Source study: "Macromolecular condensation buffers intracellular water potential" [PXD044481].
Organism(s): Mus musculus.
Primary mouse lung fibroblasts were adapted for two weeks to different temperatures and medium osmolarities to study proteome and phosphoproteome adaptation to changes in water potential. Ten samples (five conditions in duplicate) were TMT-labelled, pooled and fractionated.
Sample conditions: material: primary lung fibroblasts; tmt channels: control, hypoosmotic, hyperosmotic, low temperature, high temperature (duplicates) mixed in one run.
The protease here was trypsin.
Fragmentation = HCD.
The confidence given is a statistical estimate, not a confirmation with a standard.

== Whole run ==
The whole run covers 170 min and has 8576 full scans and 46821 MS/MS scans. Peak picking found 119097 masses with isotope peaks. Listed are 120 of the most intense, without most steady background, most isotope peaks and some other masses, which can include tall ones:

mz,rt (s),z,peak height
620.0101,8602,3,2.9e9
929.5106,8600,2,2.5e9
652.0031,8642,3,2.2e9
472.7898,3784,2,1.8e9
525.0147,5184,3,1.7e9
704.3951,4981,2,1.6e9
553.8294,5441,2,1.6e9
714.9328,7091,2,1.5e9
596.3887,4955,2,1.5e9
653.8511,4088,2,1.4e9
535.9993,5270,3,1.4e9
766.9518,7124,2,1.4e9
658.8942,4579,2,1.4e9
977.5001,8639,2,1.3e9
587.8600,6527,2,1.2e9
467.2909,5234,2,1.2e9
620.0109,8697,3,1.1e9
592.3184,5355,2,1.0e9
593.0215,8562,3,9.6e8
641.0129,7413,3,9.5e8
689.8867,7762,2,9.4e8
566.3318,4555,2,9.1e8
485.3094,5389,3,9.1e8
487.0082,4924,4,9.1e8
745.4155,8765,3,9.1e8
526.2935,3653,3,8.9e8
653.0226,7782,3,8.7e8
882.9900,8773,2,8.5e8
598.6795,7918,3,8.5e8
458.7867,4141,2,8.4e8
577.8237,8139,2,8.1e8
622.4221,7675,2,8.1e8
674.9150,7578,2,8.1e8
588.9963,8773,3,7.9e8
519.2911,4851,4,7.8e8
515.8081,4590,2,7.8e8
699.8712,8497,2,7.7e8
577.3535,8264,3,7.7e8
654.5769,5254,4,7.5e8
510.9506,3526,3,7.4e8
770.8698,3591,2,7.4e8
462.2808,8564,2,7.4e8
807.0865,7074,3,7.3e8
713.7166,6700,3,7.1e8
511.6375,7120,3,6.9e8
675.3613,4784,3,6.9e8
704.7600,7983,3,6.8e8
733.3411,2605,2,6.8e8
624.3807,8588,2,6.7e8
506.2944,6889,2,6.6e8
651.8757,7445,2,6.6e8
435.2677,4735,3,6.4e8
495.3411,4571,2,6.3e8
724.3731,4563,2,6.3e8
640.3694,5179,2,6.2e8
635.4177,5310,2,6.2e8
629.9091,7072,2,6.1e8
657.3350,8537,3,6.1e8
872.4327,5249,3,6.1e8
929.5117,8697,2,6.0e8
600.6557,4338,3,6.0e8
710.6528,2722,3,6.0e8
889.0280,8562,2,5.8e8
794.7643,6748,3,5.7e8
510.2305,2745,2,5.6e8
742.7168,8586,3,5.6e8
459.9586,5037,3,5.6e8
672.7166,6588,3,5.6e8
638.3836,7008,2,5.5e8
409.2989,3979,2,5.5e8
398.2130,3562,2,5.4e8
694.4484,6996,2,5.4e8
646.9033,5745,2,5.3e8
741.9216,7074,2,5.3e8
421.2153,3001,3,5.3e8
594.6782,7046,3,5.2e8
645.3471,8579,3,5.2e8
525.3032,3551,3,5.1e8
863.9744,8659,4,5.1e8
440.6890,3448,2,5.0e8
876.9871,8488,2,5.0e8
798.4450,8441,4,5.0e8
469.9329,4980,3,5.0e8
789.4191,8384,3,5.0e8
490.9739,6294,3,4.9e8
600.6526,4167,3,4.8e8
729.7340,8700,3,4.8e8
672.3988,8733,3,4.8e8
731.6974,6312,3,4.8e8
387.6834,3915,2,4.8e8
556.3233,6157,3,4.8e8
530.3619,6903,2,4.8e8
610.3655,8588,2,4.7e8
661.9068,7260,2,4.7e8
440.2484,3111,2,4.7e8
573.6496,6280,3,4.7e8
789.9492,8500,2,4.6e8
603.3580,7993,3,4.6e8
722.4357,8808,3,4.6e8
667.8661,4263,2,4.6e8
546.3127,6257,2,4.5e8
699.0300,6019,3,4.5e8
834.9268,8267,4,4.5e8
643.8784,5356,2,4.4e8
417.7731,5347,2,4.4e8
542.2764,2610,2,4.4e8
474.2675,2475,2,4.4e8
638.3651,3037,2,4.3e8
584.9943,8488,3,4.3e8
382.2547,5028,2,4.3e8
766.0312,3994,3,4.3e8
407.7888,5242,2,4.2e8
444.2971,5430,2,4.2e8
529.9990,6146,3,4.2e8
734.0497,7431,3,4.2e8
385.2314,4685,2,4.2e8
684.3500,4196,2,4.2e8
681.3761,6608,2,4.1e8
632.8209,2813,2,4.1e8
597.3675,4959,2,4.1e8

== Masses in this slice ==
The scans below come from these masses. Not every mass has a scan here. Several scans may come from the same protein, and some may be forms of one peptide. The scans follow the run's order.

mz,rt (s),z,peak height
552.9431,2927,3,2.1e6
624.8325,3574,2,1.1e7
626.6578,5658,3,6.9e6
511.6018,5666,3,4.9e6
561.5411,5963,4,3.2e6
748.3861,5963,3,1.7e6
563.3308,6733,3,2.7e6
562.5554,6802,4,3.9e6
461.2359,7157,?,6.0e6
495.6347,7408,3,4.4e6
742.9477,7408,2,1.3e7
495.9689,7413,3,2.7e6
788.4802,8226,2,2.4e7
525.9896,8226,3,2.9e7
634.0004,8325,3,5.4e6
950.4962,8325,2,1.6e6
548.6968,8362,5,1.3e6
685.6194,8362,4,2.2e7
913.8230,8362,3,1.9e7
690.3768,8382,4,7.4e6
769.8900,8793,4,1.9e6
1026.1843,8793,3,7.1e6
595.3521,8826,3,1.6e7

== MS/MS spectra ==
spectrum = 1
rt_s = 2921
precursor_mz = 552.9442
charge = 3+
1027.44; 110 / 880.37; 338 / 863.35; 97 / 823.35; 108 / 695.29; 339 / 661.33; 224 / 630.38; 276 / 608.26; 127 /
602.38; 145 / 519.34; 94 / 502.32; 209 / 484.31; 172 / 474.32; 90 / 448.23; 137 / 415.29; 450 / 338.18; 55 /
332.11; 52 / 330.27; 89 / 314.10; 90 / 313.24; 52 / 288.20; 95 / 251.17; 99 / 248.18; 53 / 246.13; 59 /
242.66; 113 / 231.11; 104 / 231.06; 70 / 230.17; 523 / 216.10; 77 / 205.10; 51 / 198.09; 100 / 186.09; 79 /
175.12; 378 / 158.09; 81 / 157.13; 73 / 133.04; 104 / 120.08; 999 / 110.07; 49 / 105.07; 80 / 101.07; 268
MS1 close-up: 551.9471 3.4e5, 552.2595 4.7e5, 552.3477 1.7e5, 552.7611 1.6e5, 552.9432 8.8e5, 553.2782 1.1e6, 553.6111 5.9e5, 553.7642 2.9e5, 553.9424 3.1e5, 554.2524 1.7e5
ID: K[TMT6plex]GSQFGQSC[Carbamidomethyl]C[Carbamidomethyl]LR
Probability: 90%
Close rivals: [TMT6plex]-KGSQFGQSC[Carbamidomethyl]C[Carbamidomethyl]LR, 5%
Same sequence; the site is what is uncertain.
Source protein: Bifunctional glutamate/proline--tRNA ligase (Eprs1, Q8CGC7)
Peaks accounted for (first sequence): imm(Q) at 101.07 | imm(F) at 120.08 | imm(C(cam)) at 133.04 | y1-NH3 at 158.09 | y1 at 175.12 | GQ internal at 186.09 | SQ-H2O internal at 198.09 | FG internal at 205.10 | SQ internal at 216.10 | cleaved tag at 230.17 | b3-H2O 2+ at 242.66 | y2 at 288.20 | a1 at 330.27 | b2 at 415.29 | y3 at 448.23 | a3 at 474.32 | b3-H2O at 484.31 | b3 at 502.32 | a4 at 602.38 | y4 at 608.26 | b4 at 630.38 | y5 at 695.29 | y6 at 823.35 | y7-NH3 at 863.35 | y7 at 880.37 | y8 at 1027.44

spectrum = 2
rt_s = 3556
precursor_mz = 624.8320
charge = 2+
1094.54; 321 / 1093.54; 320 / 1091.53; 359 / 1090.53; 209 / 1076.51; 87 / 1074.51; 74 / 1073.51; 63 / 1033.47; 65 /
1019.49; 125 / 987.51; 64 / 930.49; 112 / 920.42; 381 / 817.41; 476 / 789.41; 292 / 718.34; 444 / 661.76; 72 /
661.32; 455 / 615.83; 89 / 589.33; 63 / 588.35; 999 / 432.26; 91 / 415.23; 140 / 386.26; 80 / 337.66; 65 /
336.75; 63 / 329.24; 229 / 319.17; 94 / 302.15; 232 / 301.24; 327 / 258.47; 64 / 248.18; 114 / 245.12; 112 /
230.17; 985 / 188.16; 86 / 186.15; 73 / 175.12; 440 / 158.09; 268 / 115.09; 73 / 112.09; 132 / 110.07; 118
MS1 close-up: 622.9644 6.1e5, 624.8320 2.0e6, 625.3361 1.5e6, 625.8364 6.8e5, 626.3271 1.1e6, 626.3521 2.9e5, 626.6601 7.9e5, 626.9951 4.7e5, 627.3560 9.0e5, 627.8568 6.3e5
ID: [TMT6plex]-VGC[Carbamidomethyl]DGVIGSR
Probability: 99%
Source protein: A disintegrin and metalloproteinase with thrombospondin motifs 2 (Adamts2, Q8C9W3)
Peaks accounted for: imm(R-NH3) at 112.09 | y1-NH3 at 158.09 | y1 at 175.12 | cleaved tag at 230.17 | y2-NH3 at 245.12 | a1 at 301.24 | y3-NH3 at 302.15 | y3 at 319.17 | b1 at 329.24 | b2 at 386.26 | y4-NH3 at 415.23 | y4 at 432.26 | y6 at 588.35 | precursor-H2O 2+ at 615.83 | b4 at 661.32 | b5 at 718.34 | a6 at 789.41 | b6 at 817.41 | y9 at 920.42 | b7 at 930.49 | b8 at 987.51

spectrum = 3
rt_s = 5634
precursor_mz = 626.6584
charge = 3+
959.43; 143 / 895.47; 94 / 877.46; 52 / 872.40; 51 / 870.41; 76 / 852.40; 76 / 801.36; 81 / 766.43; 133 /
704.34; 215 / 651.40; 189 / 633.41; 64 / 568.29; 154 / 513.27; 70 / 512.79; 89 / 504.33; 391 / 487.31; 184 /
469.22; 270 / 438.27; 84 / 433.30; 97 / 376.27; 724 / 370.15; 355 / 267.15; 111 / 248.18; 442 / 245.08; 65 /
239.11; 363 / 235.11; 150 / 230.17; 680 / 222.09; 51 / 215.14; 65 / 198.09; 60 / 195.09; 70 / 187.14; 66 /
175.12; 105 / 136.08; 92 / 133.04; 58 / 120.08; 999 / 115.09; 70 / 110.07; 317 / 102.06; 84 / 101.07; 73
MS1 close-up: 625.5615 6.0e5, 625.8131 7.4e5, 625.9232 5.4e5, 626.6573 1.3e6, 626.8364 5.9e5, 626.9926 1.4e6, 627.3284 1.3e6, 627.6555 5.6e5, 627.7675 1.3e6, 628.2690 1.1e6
ID: THMVVSNTLEDFQK[TMT6plex]
Probability: 99%
Source protein: Bifunctional glutamate/proline--tRNA ligase (Eprs1, Q8CGC7)
Peaks accounted for: imm(Q) at 101.07 | imm(E) at 102.06 | imm(H) at 110.07 | imm(F) at 120.08 | TL-CO internal at 187.14 | TL internal at 215.14 | cleaved tag at 230.17 | b2 at 239.11 | ED internal at 245.08 | b3 at 370.15 | y1 at 376.27 | b4 at 469.22 | y2-NH3 at 487.31 | y2 at 504.33 | b5 at 568.29 | y3 at 651.40 | y4 at 766.43 | b8-H2O at 852.40 | b8 at 870.41 | y5-H2O at 877.46 | y5 at 895.47

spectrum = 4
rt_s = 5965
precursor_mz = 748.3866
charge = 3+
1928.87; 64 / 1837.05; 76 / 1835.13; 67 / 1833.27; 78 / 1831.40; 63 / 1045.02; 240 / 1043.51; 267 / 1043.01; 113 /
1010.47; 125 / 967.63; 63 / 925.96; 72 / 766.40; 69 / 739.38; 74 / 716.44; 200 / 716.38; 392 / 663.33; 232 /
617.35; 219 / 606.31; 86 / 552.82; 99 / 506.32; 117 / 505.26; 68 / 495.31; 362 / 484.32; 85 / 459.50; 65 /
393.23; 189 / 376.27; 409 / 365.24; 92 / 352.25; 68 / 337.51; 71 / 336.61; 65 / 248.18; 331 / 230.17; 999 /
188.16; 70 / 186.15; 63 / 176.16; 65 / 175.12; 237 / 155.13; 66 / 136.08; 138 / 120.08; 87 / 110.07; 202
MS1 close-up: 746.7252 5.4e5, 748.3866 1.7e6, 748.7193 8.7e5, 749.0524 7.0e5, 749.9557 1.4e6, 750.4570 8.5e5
ID: [TMT6plex]-YLMEEDEDAYK[TMT6plex]K[TMT6plex] and a sodium ion in place of a proton (+21.982 Da), position not fixed by the fragments
Probability: 90%
Source protein: Large ribosomal subunit protein uL18 (Rpl5, P47962)
Peaks accounted for: imm(Y) at 136.08 | cleaved tag at 230.17 | a1 at 365.24 | y1 at 376.27 | b1 at 393.23 | y4 2+ at 484.32 | b2 at 506.32 | y5 2+ at 552.82 | y6 2+ at 617.35 | y8 2+ at 739.38 | b4 at 766.40 | y11 2+ at 925.96 | y4 at 967.63 | b6 at 1010.47

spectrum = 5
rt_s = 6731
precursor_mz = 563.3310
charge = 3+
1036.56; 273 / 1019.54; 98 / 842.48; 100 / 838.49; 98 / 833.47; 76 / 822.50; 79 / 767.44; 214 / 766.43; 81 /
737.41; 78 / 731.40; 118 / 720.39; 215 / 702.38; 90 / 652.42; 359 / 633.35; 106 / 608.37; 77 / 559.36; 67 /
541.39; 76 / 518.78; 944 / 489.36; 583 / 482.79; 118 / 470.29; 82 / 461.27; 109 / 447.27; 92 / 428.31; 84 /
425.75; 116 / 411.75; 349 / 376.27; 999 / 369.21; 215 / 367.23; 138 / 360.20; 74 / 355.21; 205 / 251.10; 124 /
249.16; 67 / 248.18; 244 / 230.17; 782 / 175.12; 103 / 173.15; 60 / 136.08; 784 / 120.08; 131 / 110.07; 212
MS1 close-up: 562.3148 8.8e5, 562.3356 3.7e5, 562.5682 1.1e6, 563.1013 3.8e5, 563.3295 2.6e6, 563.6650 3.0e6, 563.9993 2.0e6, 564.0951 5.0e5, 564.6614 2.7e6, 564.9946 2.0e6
ID: [TMT6plex]-RTYSLADYLK[TMT6plex]
Probability: 99%
Source protein: Dipeptidyl peptidase 4 (Dpp4, P28843)
Peaks accounted for: imm(Y) at 136.08 | cleaved tag at 230.17 | YS internal at 251.10 | b4-H2O 2+ at 360.20 | b4 2+ at 369.21 | y1 at 376.27 | b5 2+ at 425.75 | b6 2+ at 461.27 | b2-NH3 at 470.29 | y2 at 489.36 | b7 2+ at 518.78 | b3-NH3 at 633.35 | y3 at 652.42 | b4-NH3 at 720.39 | b4 at 737.41 | y4 at 767.44 | b5-NH3 at 833.47 | y5 at 838.49 | b7-NH3 at 1019.54 | b7 at 1036.56

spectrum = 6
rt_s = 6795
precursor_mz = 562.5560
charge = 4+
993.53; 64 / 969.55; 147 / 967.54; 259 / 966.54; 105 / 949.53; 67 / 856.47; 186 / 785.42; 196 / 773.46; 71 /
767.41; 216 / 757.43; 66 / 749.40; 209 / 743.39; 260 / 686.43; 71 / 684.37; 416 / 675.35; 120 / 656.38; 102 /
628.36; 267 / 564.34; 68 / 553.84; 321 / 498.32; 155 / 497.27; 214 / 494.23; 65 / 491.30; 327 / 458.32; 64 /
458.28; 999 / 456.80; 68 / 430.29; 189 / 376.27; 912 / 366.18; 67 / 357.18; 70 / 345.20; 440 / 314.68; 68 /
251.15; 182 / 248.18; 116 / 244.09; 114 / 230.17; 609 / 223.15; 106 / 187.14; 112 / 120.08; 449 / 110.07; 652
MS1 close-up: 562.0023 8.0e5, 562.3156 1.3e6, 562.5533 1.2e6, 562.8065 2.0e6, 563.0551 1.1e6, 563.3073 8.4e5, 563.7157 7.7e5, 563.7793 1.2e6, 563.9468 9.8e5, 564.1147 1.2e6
ID: [TMT6plex]-DLPETLDELHLDHNK[TMT6plex]
Probability: 90%
Source protein: Biglycan (Bgn, P28653) (or a close relative)
Peaks accounted for: imm(H) at 110.07 | LH-CO internal at 223.15 | cleaved tag at 230.17 | LH internal at 251.15 | b1 at 345.20 | HLD internal at 366.18 | y1 at 376.27 | a2 at 430.29 | b2 at 458.28 | a4 at 656.38 | y9 2+ at 675.35 | b4 at 684.37 | a5 at 757.43 | b5-H2O at 767.41 | b5 at 785.42

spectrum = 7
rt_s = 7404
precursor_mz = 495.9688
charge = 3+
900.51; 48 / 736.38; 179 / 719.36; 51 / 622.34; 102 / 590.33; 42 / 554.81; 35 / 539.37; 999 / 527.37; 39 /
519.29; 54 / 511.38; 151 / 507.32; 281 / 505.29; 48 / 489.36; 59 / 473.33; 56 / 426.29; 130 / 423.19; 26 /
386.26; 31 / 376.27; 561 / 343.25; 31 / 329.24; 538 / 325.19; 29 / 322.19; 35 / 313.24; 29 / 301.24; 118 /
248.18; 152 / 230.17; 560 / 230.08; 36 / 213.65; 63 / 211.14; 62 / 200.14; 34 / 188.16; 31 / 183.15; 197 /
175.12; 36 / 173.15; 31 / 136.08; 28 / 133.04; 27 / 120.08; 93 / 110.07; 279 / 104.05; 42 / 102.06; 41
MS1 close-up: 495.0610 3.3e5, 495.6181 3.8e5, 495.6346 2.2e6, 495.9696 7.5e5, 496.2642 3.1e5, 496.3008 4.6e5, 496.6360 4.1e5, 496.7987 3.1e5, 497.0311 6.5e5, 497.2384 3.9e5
ID: [TMT6plex]-VPLPINDMK[TMT6plex] via the M+1 peak
Probability: 99%
Source protein: Epsilon-sarcoglycan (Sgce, O70258)
Peaks accounted for: imm(M) at 104.05 | PL-CO internal at 183.15 | PL internal at 211.14 | ND internal at 230.08 | cleaved tag at 230.17 | a1 at 301.24 | PIN internal at 325.19 | b1 at 329.24 | y1 at 376.27 | b2 at 426.29 | y2 at 507.32 | a3 at 511.38 | b3 at 539.37 | y3 at 622.34 | y4-NH3 at 719.36 | y4 at 736.38

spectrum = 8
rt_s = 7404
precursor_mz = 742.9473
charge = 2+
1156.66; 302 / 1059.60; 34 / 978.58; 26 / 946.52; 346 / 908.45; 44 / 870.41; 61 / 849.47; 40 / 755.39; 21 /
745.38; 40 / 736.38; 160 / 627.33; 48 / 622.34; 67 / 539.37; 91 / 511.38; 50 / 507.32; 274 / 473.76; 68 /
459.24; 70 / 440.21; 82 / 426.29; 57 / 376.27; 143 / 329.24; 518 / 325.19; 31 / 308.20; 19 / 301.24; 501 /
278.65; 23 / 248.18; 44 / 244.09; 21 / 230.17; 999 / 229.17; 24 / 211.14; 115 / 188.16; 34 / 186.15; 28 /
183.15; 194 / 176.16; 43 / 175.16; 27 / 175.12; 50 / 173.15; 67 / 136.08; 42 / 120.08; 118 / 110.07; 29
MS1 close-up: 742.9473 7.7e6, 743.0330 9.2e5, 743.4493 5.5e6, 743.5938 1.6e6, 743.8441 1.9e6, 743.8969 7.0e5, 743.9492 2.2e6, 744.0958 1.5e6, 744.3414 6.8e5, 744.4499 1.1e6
ID: [TMT6plex]-VPLPINDMK[TMT6plex]
Probability: 99%
Source protein: Epsilon-sarcoglycan (Sgce, O70258)
Peaks accounted for: PL-CO internal at 183.15 | PL internal at 211.14 | cleaved tag at 230.17 | a1 at 301.24 | PLP internal at 308.20 | PIN internal at 325.19 | b1 at 329.24 | y1 at 376.27 | b2 at 426.29 | PIND internal at 440.21 | y6 2+ at 473.76 | y2 at 507.32 | a3 at 511.38 | b3 at 539.37 | y3 at 622.34 | y4 at 736.38 | y5 at 849.47 | y6 at 946.52 | b7 at 978.58 | y7 at 1059.60 | y8 at 1156.66

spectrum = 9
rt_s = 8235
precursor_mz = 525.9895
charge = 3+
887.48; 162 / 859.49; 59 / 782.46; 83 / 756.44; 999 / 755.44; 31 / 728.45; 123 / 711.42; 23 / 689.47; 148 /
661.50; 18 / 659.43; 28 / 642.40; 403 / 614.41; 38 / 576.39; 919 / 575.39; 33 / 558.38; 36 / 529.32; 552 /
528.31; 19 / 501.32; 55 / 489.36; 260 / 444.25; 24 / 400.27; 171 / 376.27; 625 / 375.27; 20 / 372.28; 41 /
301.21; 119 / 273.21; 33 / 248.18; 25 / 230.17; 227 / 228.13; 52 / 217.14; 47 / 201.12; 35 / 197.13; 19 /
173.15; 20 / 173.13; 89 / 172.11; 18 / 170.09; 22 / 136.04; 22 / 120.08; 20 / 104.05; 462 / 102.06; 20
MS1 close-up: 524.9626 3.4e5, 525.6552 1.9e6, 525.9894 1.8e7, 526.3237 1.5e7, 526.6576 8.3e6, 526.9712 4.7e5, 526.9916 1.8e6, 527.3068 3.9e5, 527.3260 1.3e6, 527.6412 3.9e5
ID: [TMT6plex]-AVELNMISLK[TMT6plex]
Probability: 99%
Source protein: Phosphoserine aminotransferase (Psat1, Q99K85)
Peaks accounted for: imm(E) at 102.06 | imm(M) at 104.05 | IS-CO internal at 173.13 | IS internal at 201.12 | LN internal at 228.13 | cleaved tag at 230.17 | a1 at 273.21 | b1 at 301.21 | a2 at 372.28 | y1 at 376.27 | b2 at 400.27 | y2 at 489.36 | a3 at 501.32 | b3 at 529.32 | y3-H2O at 558.38 | y3 at 576.39 | a4 at 614.41 | b4 at 642.40 | y4 at 689.47 | a5 at 728.45 | b5 at 756.44 | a6 at 859.49 | b6 at 887.48

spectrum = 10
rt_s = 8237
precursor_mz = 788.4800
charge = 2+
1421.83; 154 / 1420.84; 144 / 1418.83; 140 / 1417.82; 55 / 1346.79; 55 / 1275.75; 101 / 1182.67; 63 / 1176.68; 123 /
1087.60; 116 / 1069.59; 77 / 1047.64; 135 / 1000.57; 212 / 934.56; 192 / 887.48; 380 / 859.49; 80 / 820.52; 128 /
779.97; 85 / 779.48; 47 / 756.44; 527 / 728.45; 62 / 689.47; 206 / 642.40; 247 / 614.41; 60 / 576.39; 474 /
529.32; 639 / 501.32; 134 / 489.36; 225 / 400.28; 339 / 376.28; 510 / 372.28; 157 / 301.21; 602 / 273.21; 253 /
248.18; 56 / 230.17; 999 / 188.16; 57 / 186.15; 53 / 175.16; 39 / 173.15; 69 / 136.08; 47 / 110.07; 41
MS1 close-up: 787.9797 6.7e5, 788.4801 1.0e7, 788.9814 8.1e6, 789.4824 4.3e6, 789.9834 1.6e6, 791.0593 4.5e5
Same neutral mass as scan 9, at another charge and at about the same time. The peaks in common include scan 9's b3, b4, b5, b6, y1, y2, y3 and y4.
ID: [TMT6plex]-AVELNMISLK[TMT6plex]
Probability: 99%
Source protein: Phosphoserine aminotransferase (Psat1, Q99K85)
Peaks accounted for: cleaved tag at 230.17 | a1 at 273.21 | b1 at 301.21 | a2 at 372.28 | y1 at 376.28 | b2 at 400.28 | y2 at 489.36 | a3 at 501.32 | b3 at 529.32 | y3 at 576.39 | a4 at 614.41 | b4 at 642.40 | y4 at 689.47 | a5 at 728.45 | b5 at 756.44 | precursor-H2O 2+ at 779.48 | precursor-NH3 2+ at 779.97 | y5 at 820.52 | a6 at 859.49 | b6 at 887.48 | y6 at 934.56 | b7 at 1000.57 | y7 at 1047.64 | b8-H2O at 1069.59 | b8 at 1087.60 | y8 at 1176.68 | b9-H2O at 1182.67 | y9 at 1275.75

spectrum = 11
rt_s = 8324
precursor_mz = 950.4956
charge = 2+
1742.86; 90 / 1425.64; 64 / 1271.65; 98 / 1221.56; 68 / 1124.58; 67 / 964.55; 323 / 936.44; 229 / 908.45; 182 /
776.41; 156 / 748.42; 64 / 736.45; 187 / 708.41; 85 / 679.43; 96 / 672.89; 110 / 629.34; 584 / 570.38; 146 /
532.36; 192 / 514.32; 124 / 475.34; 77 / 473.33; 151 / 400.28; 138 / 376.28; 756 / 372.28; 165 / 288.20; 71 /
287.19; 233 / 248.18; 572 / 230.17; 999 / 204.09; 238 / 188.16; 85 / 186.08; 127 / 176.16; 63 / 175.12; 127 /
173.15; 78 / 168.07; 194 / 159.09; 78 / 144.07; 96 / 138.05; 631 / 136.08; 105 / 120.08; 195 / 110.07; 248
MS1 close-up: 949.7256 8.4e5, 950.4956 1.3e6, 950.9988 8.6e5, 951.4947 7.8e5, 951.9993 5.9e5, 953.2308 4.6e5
ID: [TMT6plex]-GINDFC[Carbamidomethyl]PMGFGVK[TMT6plex]
Probability: 99%
Source protein: Biglycan (Bgn, P28653)
Peaks accounted for: imm(F) at 120.08 | cleaved tag at 230.17 | b1 at 287.19 | a2 at 372.28 | y1 at 376.28 | b2 at 400.28 | y2 at 475.34 | b3 at 514.32 | y3 at 532.36 | b4 at 629.34 | y4 at 679.43 | y5 at 736.45 | a5 at 748.42 | b5 at 776.41 | a6 at 908.45 | b6 at 936.44 | y7 at 964.55 | y8 at 1124.58 | b9 at 1221.56 | y9 at 1271.65 | b11 at 1425.64

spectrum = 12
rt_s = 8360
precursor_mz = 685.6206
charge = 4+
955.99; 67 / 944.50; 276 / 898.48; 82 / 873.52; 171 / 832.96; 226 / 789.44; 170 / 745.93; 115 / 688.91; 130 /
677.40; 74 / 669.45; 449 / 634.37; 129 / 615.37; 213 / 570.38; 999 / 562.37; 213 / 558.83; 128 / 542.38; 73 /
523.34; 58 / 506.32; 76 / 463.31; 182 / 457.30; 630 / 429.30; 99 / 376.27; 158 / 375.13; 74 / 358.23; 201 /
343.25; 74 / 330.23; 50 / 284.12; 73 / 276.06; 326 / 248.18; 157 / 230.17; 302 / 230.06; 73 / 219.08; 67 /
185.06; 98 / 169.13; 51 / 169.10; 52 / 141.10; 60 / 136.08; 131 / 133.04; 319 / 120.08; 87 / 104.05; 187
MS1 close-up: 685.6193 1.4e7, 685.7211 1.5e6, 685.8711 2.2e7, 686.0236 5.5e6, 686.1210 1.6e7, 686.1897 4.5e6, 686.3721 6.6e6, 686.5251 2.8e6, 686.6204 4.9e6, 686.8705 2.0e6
ID: [TMT6plex]-GAVLVC[Carbamidomethyl]DMSSNFLSRPVDVSK[TMT6plex]
Probability: 99%
Source protein: Phosphoserine aminotransferase (Psat1, Q99K85)
Peaks accounted for: imm(M) at 104.05 | imm(F) at 120.08 | imm(C(cam)) at 133.04 | MS internal at 219.08 | cleaved tag at 230.17 | C[Carbamidomethyl]D internal at 276.06 | a2 at 330.23 | b2 at 358.23 | VC[Carbamidomethyl]D internal at 375.13 | y1 at 376.27 | a3 at 429.30 | b3 at 457.30 | y2 at 463.31 | a4 at 542.38 | y8 2+ at 558.83 | y3 at 562.37 | b4 at 570.38 | y9 2+ at 615.37 | b5 at 669.45 | y4 at 677.40 | y10 2+ at 688.91 | y11 2+ at 745.93 | y12 2+ at 789.44 | y13 2+ at 832.96 | y6 at 873.52 | y14 2+ at 898.48 | b7 at 944.50 | y15 2+ at 955.99

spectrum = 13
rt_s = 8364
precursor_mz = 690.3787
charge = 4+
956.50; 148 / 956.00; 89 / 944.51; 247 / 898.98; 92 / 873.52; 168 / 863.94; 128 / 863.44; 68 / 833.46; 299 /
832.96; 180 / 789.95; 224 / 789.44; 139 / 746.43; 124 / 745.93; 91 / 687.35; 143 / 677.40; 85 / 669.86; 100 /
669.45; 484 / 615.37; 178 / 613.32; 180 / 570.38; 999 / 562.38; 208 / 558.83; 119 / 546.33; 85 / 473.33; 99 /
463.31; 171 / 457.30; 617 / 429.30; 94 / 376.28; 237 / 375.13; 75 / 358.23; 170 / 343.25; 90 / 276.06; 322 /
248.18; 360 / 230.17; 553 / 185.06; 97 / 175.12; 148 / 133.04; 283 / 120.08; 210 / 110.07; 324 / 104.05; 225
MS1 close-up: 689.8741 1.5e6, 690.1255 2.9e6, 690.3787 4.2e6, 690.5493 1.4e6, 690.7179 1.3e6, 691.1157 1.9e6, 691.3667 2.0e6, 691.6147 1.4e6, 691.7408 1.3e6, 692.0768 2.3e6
ID: [TMT6plex]-GAVLVC[Carbamidomethyl]DM[Oxidation]SSNFLSRPVDVSK[TMT6plex] via the M+3 peak
Probability: 90%
Source protein: Phosphoserine aminotransferase (Psat1, Q99K85)
Peaks accounted for: imm(M) at 104.05 | imm(F) at 120.08 | imm(C(cam)) at 133.04 | cleaved tag at 230.17 | C[Carbamidomethyl]D internal at 276.06 | b2 at 358.23 | VC[Carbamidomethyl]D internal at 375.13 | y1 at 376.28 | a3 at 429.30 | b3 at 457.30 | y2 at 463.31 | y8 2+ at 558.83 | y3 at 562.38 | b4 at 570.38 | y9 2+ at 615.37 | b5 at 669.45 | y4 at 677.40 | y11 2+ at 745.93 | y11 2+ iso1 at 746.43 | y12 2+ at 789.44 | y12 2+ iso1 at 789.95 | y13 2+ at 832.96 | y13 2+ iso1 at 833.46 | y6 at 873.52 | b7 at 944.51

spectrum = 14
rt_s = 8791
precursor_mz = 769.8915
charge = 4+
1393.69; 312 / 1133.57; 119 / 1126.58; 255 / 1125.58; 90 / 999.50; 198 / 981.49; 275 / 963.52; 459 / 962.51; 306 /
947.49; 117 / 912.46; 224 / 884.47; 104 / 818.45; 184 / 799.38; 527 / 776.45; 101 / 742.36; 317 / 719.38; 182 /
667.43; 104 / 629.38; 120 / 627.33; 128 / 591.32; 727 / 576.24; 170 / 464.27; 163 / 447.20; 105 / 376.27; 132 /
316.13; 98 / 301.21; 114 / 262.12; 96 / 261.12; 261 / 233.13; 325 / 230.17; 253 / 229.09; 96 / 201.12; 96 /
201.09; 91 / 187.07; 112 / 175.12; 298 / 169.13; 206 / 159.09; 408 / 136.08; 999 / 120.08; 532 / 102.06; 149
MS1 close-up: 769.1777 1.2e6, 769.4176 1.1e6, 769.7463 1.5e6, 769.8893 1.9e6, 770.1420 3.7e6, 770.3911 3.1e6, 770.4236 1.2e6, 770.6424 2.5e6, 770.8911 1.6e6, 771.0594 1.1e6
ID: [TMT6plex]-AYYN[Deamidated]GISLFNNPVPYWEVQPATFR
Probability: 99%
Source protein: Biglycan (Bgn, P28653)
Peaks accounted for: imm(E) at 102.06 | imm(F) at 120.08 | imm(Y) at 136.08 | imm(W) at 159.09 | y1 at 175.12 | IS internal at 201.12 | NN internal at 229.09 | cleaved tag at 230.17 | PY-CO internal at 233.13 | PY internal at 261.12 | FN internal at 262.12 | b1 at 301.21 | WE internal at 316.13 | PYW internal at 447.20 | b2 at 464.27 | PYWE internal at 576.24 | y5 at 591.32 | b3 at 627.33 | y6 at 719.38 | b4 at 742.36 | b5 at 799.38 | y7 at 818.45 | a6 at 884.47 | b6 at 912.46 | y8 at 947.49 | b7-H2O at 981.49 | b7 at 999.50 | y9 at 1133.57 | y11 at 1393.69

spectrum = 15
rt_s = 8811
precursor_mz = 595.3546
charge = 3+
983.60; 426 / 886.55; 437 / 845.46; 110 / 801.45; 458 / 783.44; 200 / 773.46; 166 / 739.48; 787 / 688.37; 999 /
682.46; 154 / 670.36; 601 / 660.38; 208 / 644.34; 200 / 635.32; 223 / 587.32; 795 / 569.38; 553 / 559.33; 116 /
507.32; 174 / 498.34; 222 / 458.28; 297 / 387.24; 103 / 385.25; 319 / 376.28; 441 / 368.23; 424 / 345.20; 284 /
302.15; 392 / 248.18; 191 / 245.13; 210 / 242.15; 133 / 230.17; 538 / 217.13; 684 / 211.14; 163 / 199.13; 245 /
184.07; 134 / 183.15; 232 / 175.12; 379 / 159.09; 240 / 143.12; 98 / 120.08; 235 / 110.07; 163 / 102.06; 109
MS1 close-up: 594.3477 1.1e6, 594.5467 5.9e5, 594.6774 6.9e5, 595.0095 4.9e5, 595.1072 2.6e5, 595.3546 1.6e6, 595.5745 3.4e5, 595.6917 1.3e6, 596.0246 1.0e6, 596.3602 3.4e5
ID: [TMT6plex]-DLETLPFGIALPIR
Probability: 99%
Source protein: Anaphase-promoting complex subunit 1 (Anapc1, P53995)
Peaks accounted for: imm(E) at 102.06 | imm(F) at 120.08 | y1 at 175.12 | LP-CO internal at 183.15 | LP internal at 211.14 | PF-CO internal at 217.13 | cleaved tag at 230.17 | GIA internal at 242.15 | PF internal at 245.13 | PFG internal at 302.15 | b1 at 345.20 | y3-NH3 at 368.23 | y3 at 385.25 | b2 at 458.28 | y4 at 498.34 | a3 at 559.33 | y5 at 569.38 | b3 at 587.32 | a4 at 660.38 | b4-H2O at 670.36 | y6 at 682.46 | b4 at 688.37 | y7 at 739.48 | a5 at 773.46 | b5-H2O at 783.44 | b5 at 801.45 | y8 at 886.55 | y9 at 983.60

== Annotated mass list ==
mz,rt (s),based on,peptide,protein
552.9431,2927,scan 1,K[TMT6plex]GSQFGQSC[Carbamidomethyl]C[Carbamidomethyl]LR (site uncertain),Eprs1
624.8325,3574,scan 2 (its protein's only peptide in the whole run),[TMT6plex]-VGC[Carbamidomethyl]DGVIGSR,Adamts2 (rests on one peptide)
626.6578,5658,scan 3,THMVVSNTLEDFQK[TMT6plex],Eprs1
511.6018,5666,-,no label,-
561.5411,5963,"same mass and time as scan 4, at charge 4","[TMT6plex]-YLMEEDEDAYK[TMT6plex]K[TMT6plex] and a sodium ion in place of a proton (+21.982 Da), position not fixed by the fragments",Rpl5
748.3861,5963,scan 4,"[TMT6plex]-YLMEEDEDAYK[TMT6plex]K[TMT6plex] and a sodium ion in place of a proton (+21.982 Da), position not fixed by the fragments",Rpl5
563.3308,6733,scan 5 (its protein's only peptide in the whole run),[TMT6plex]-RTYSLADYLK[TMT6plex],Dpp4 (rests on one peptide)
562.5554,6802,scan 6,[TMT6plex]-DLPETLDELHLDHNK[TMT6plex],Bgn (or a close relative)
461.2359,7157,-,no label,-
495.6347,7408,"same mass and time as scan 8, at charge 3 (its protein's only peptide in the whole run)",[TMT6plex]-VPLPINDMK[TMT6plex],Sgce (rests on one peptide)
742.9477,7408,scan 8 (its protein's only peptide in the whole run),[TMT6plex]-VPLPINDMK[TMT6plex],Sgce (rests on one peptide)
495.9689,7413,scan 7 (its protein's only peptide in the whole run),[TMT6plex]-VPLPINDMK[TMT6plex] via the M+1 peak,Sgce (rests on one peptide)
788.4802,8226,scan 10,[TMT6plex]-AVELNMISLK[TMT6plex],Psat1
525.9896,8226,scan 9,[TMT6plex]-AVELNMISLK[TMT6plex],Psat1
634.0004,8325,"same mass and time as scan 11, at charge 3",[TMT6plex]-GINDFC[Carbamidomethyl]PMGFGVK[TMT6plex],Bgn
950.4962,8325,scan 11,[TMT6plex]-GINDFC[Carbamidomethyl]PMGFGVK[TMT6plex],Bgn
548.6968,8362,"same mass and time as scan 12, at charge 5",[TMT6plex]-GAVLVC[Carbamidomethyl]DMSSNFLSRPVDVSK[TMT6plex],Psat1
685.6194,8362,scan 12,[TMT6plex]-GAVLVC[Carbamidomethyl]DMSSNFLSRPVDVSK[TMT6plex],Psat1
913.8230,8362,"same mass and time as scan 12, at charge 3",[TMT6plex]-GAVLVC[Carbamidomethyl]DMSSNFLSRPVDVSK[TMT6plex],Psat1
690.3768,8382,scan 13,[TMT6plex]-GAVLVC[Carbamidomethyl]DM[Oxidation]SSNFLSRPVDVSK[TMT6plex] via the M+3 peak,Psat1
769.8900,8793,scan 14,[TMT6plex]-AYYN[Deamidated]GISLFNNPVPYWEVQPATFR,Bgn
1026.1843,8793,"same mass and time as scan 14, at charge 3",[TMT6plex]-AYYN[Deamidated]GISLFNNPVPYWEVQPATFR,Bgn
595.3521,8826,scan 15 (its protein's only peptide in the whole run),[TMT6plex]-DLETLPFGIALPIR,Anapc1 (rests on one peptide)

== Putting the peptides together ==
- Scans 1 and 3: 2 peptides of Bifunctional glutamate/proline--tRNA ligase (Eprs1, Q8CGC7). These scans cover residues 328-339 and 1422-1435 of its 1512 residues.
- Scans 6, 11 and 14: 3 peptides of Biglycan (Bgn, P28653). These scans cover residues 227-241, 317-329 and 331-354 of its 369 residues. 1 of the peptides could also come from a close relative.
- Scans 9, 10, 12 and 13: 2 peptides of Phosphoserine aminotransferase (Psat1, Q99K85). These scans cover residues 170-190 and 324-333 of its 370 residues.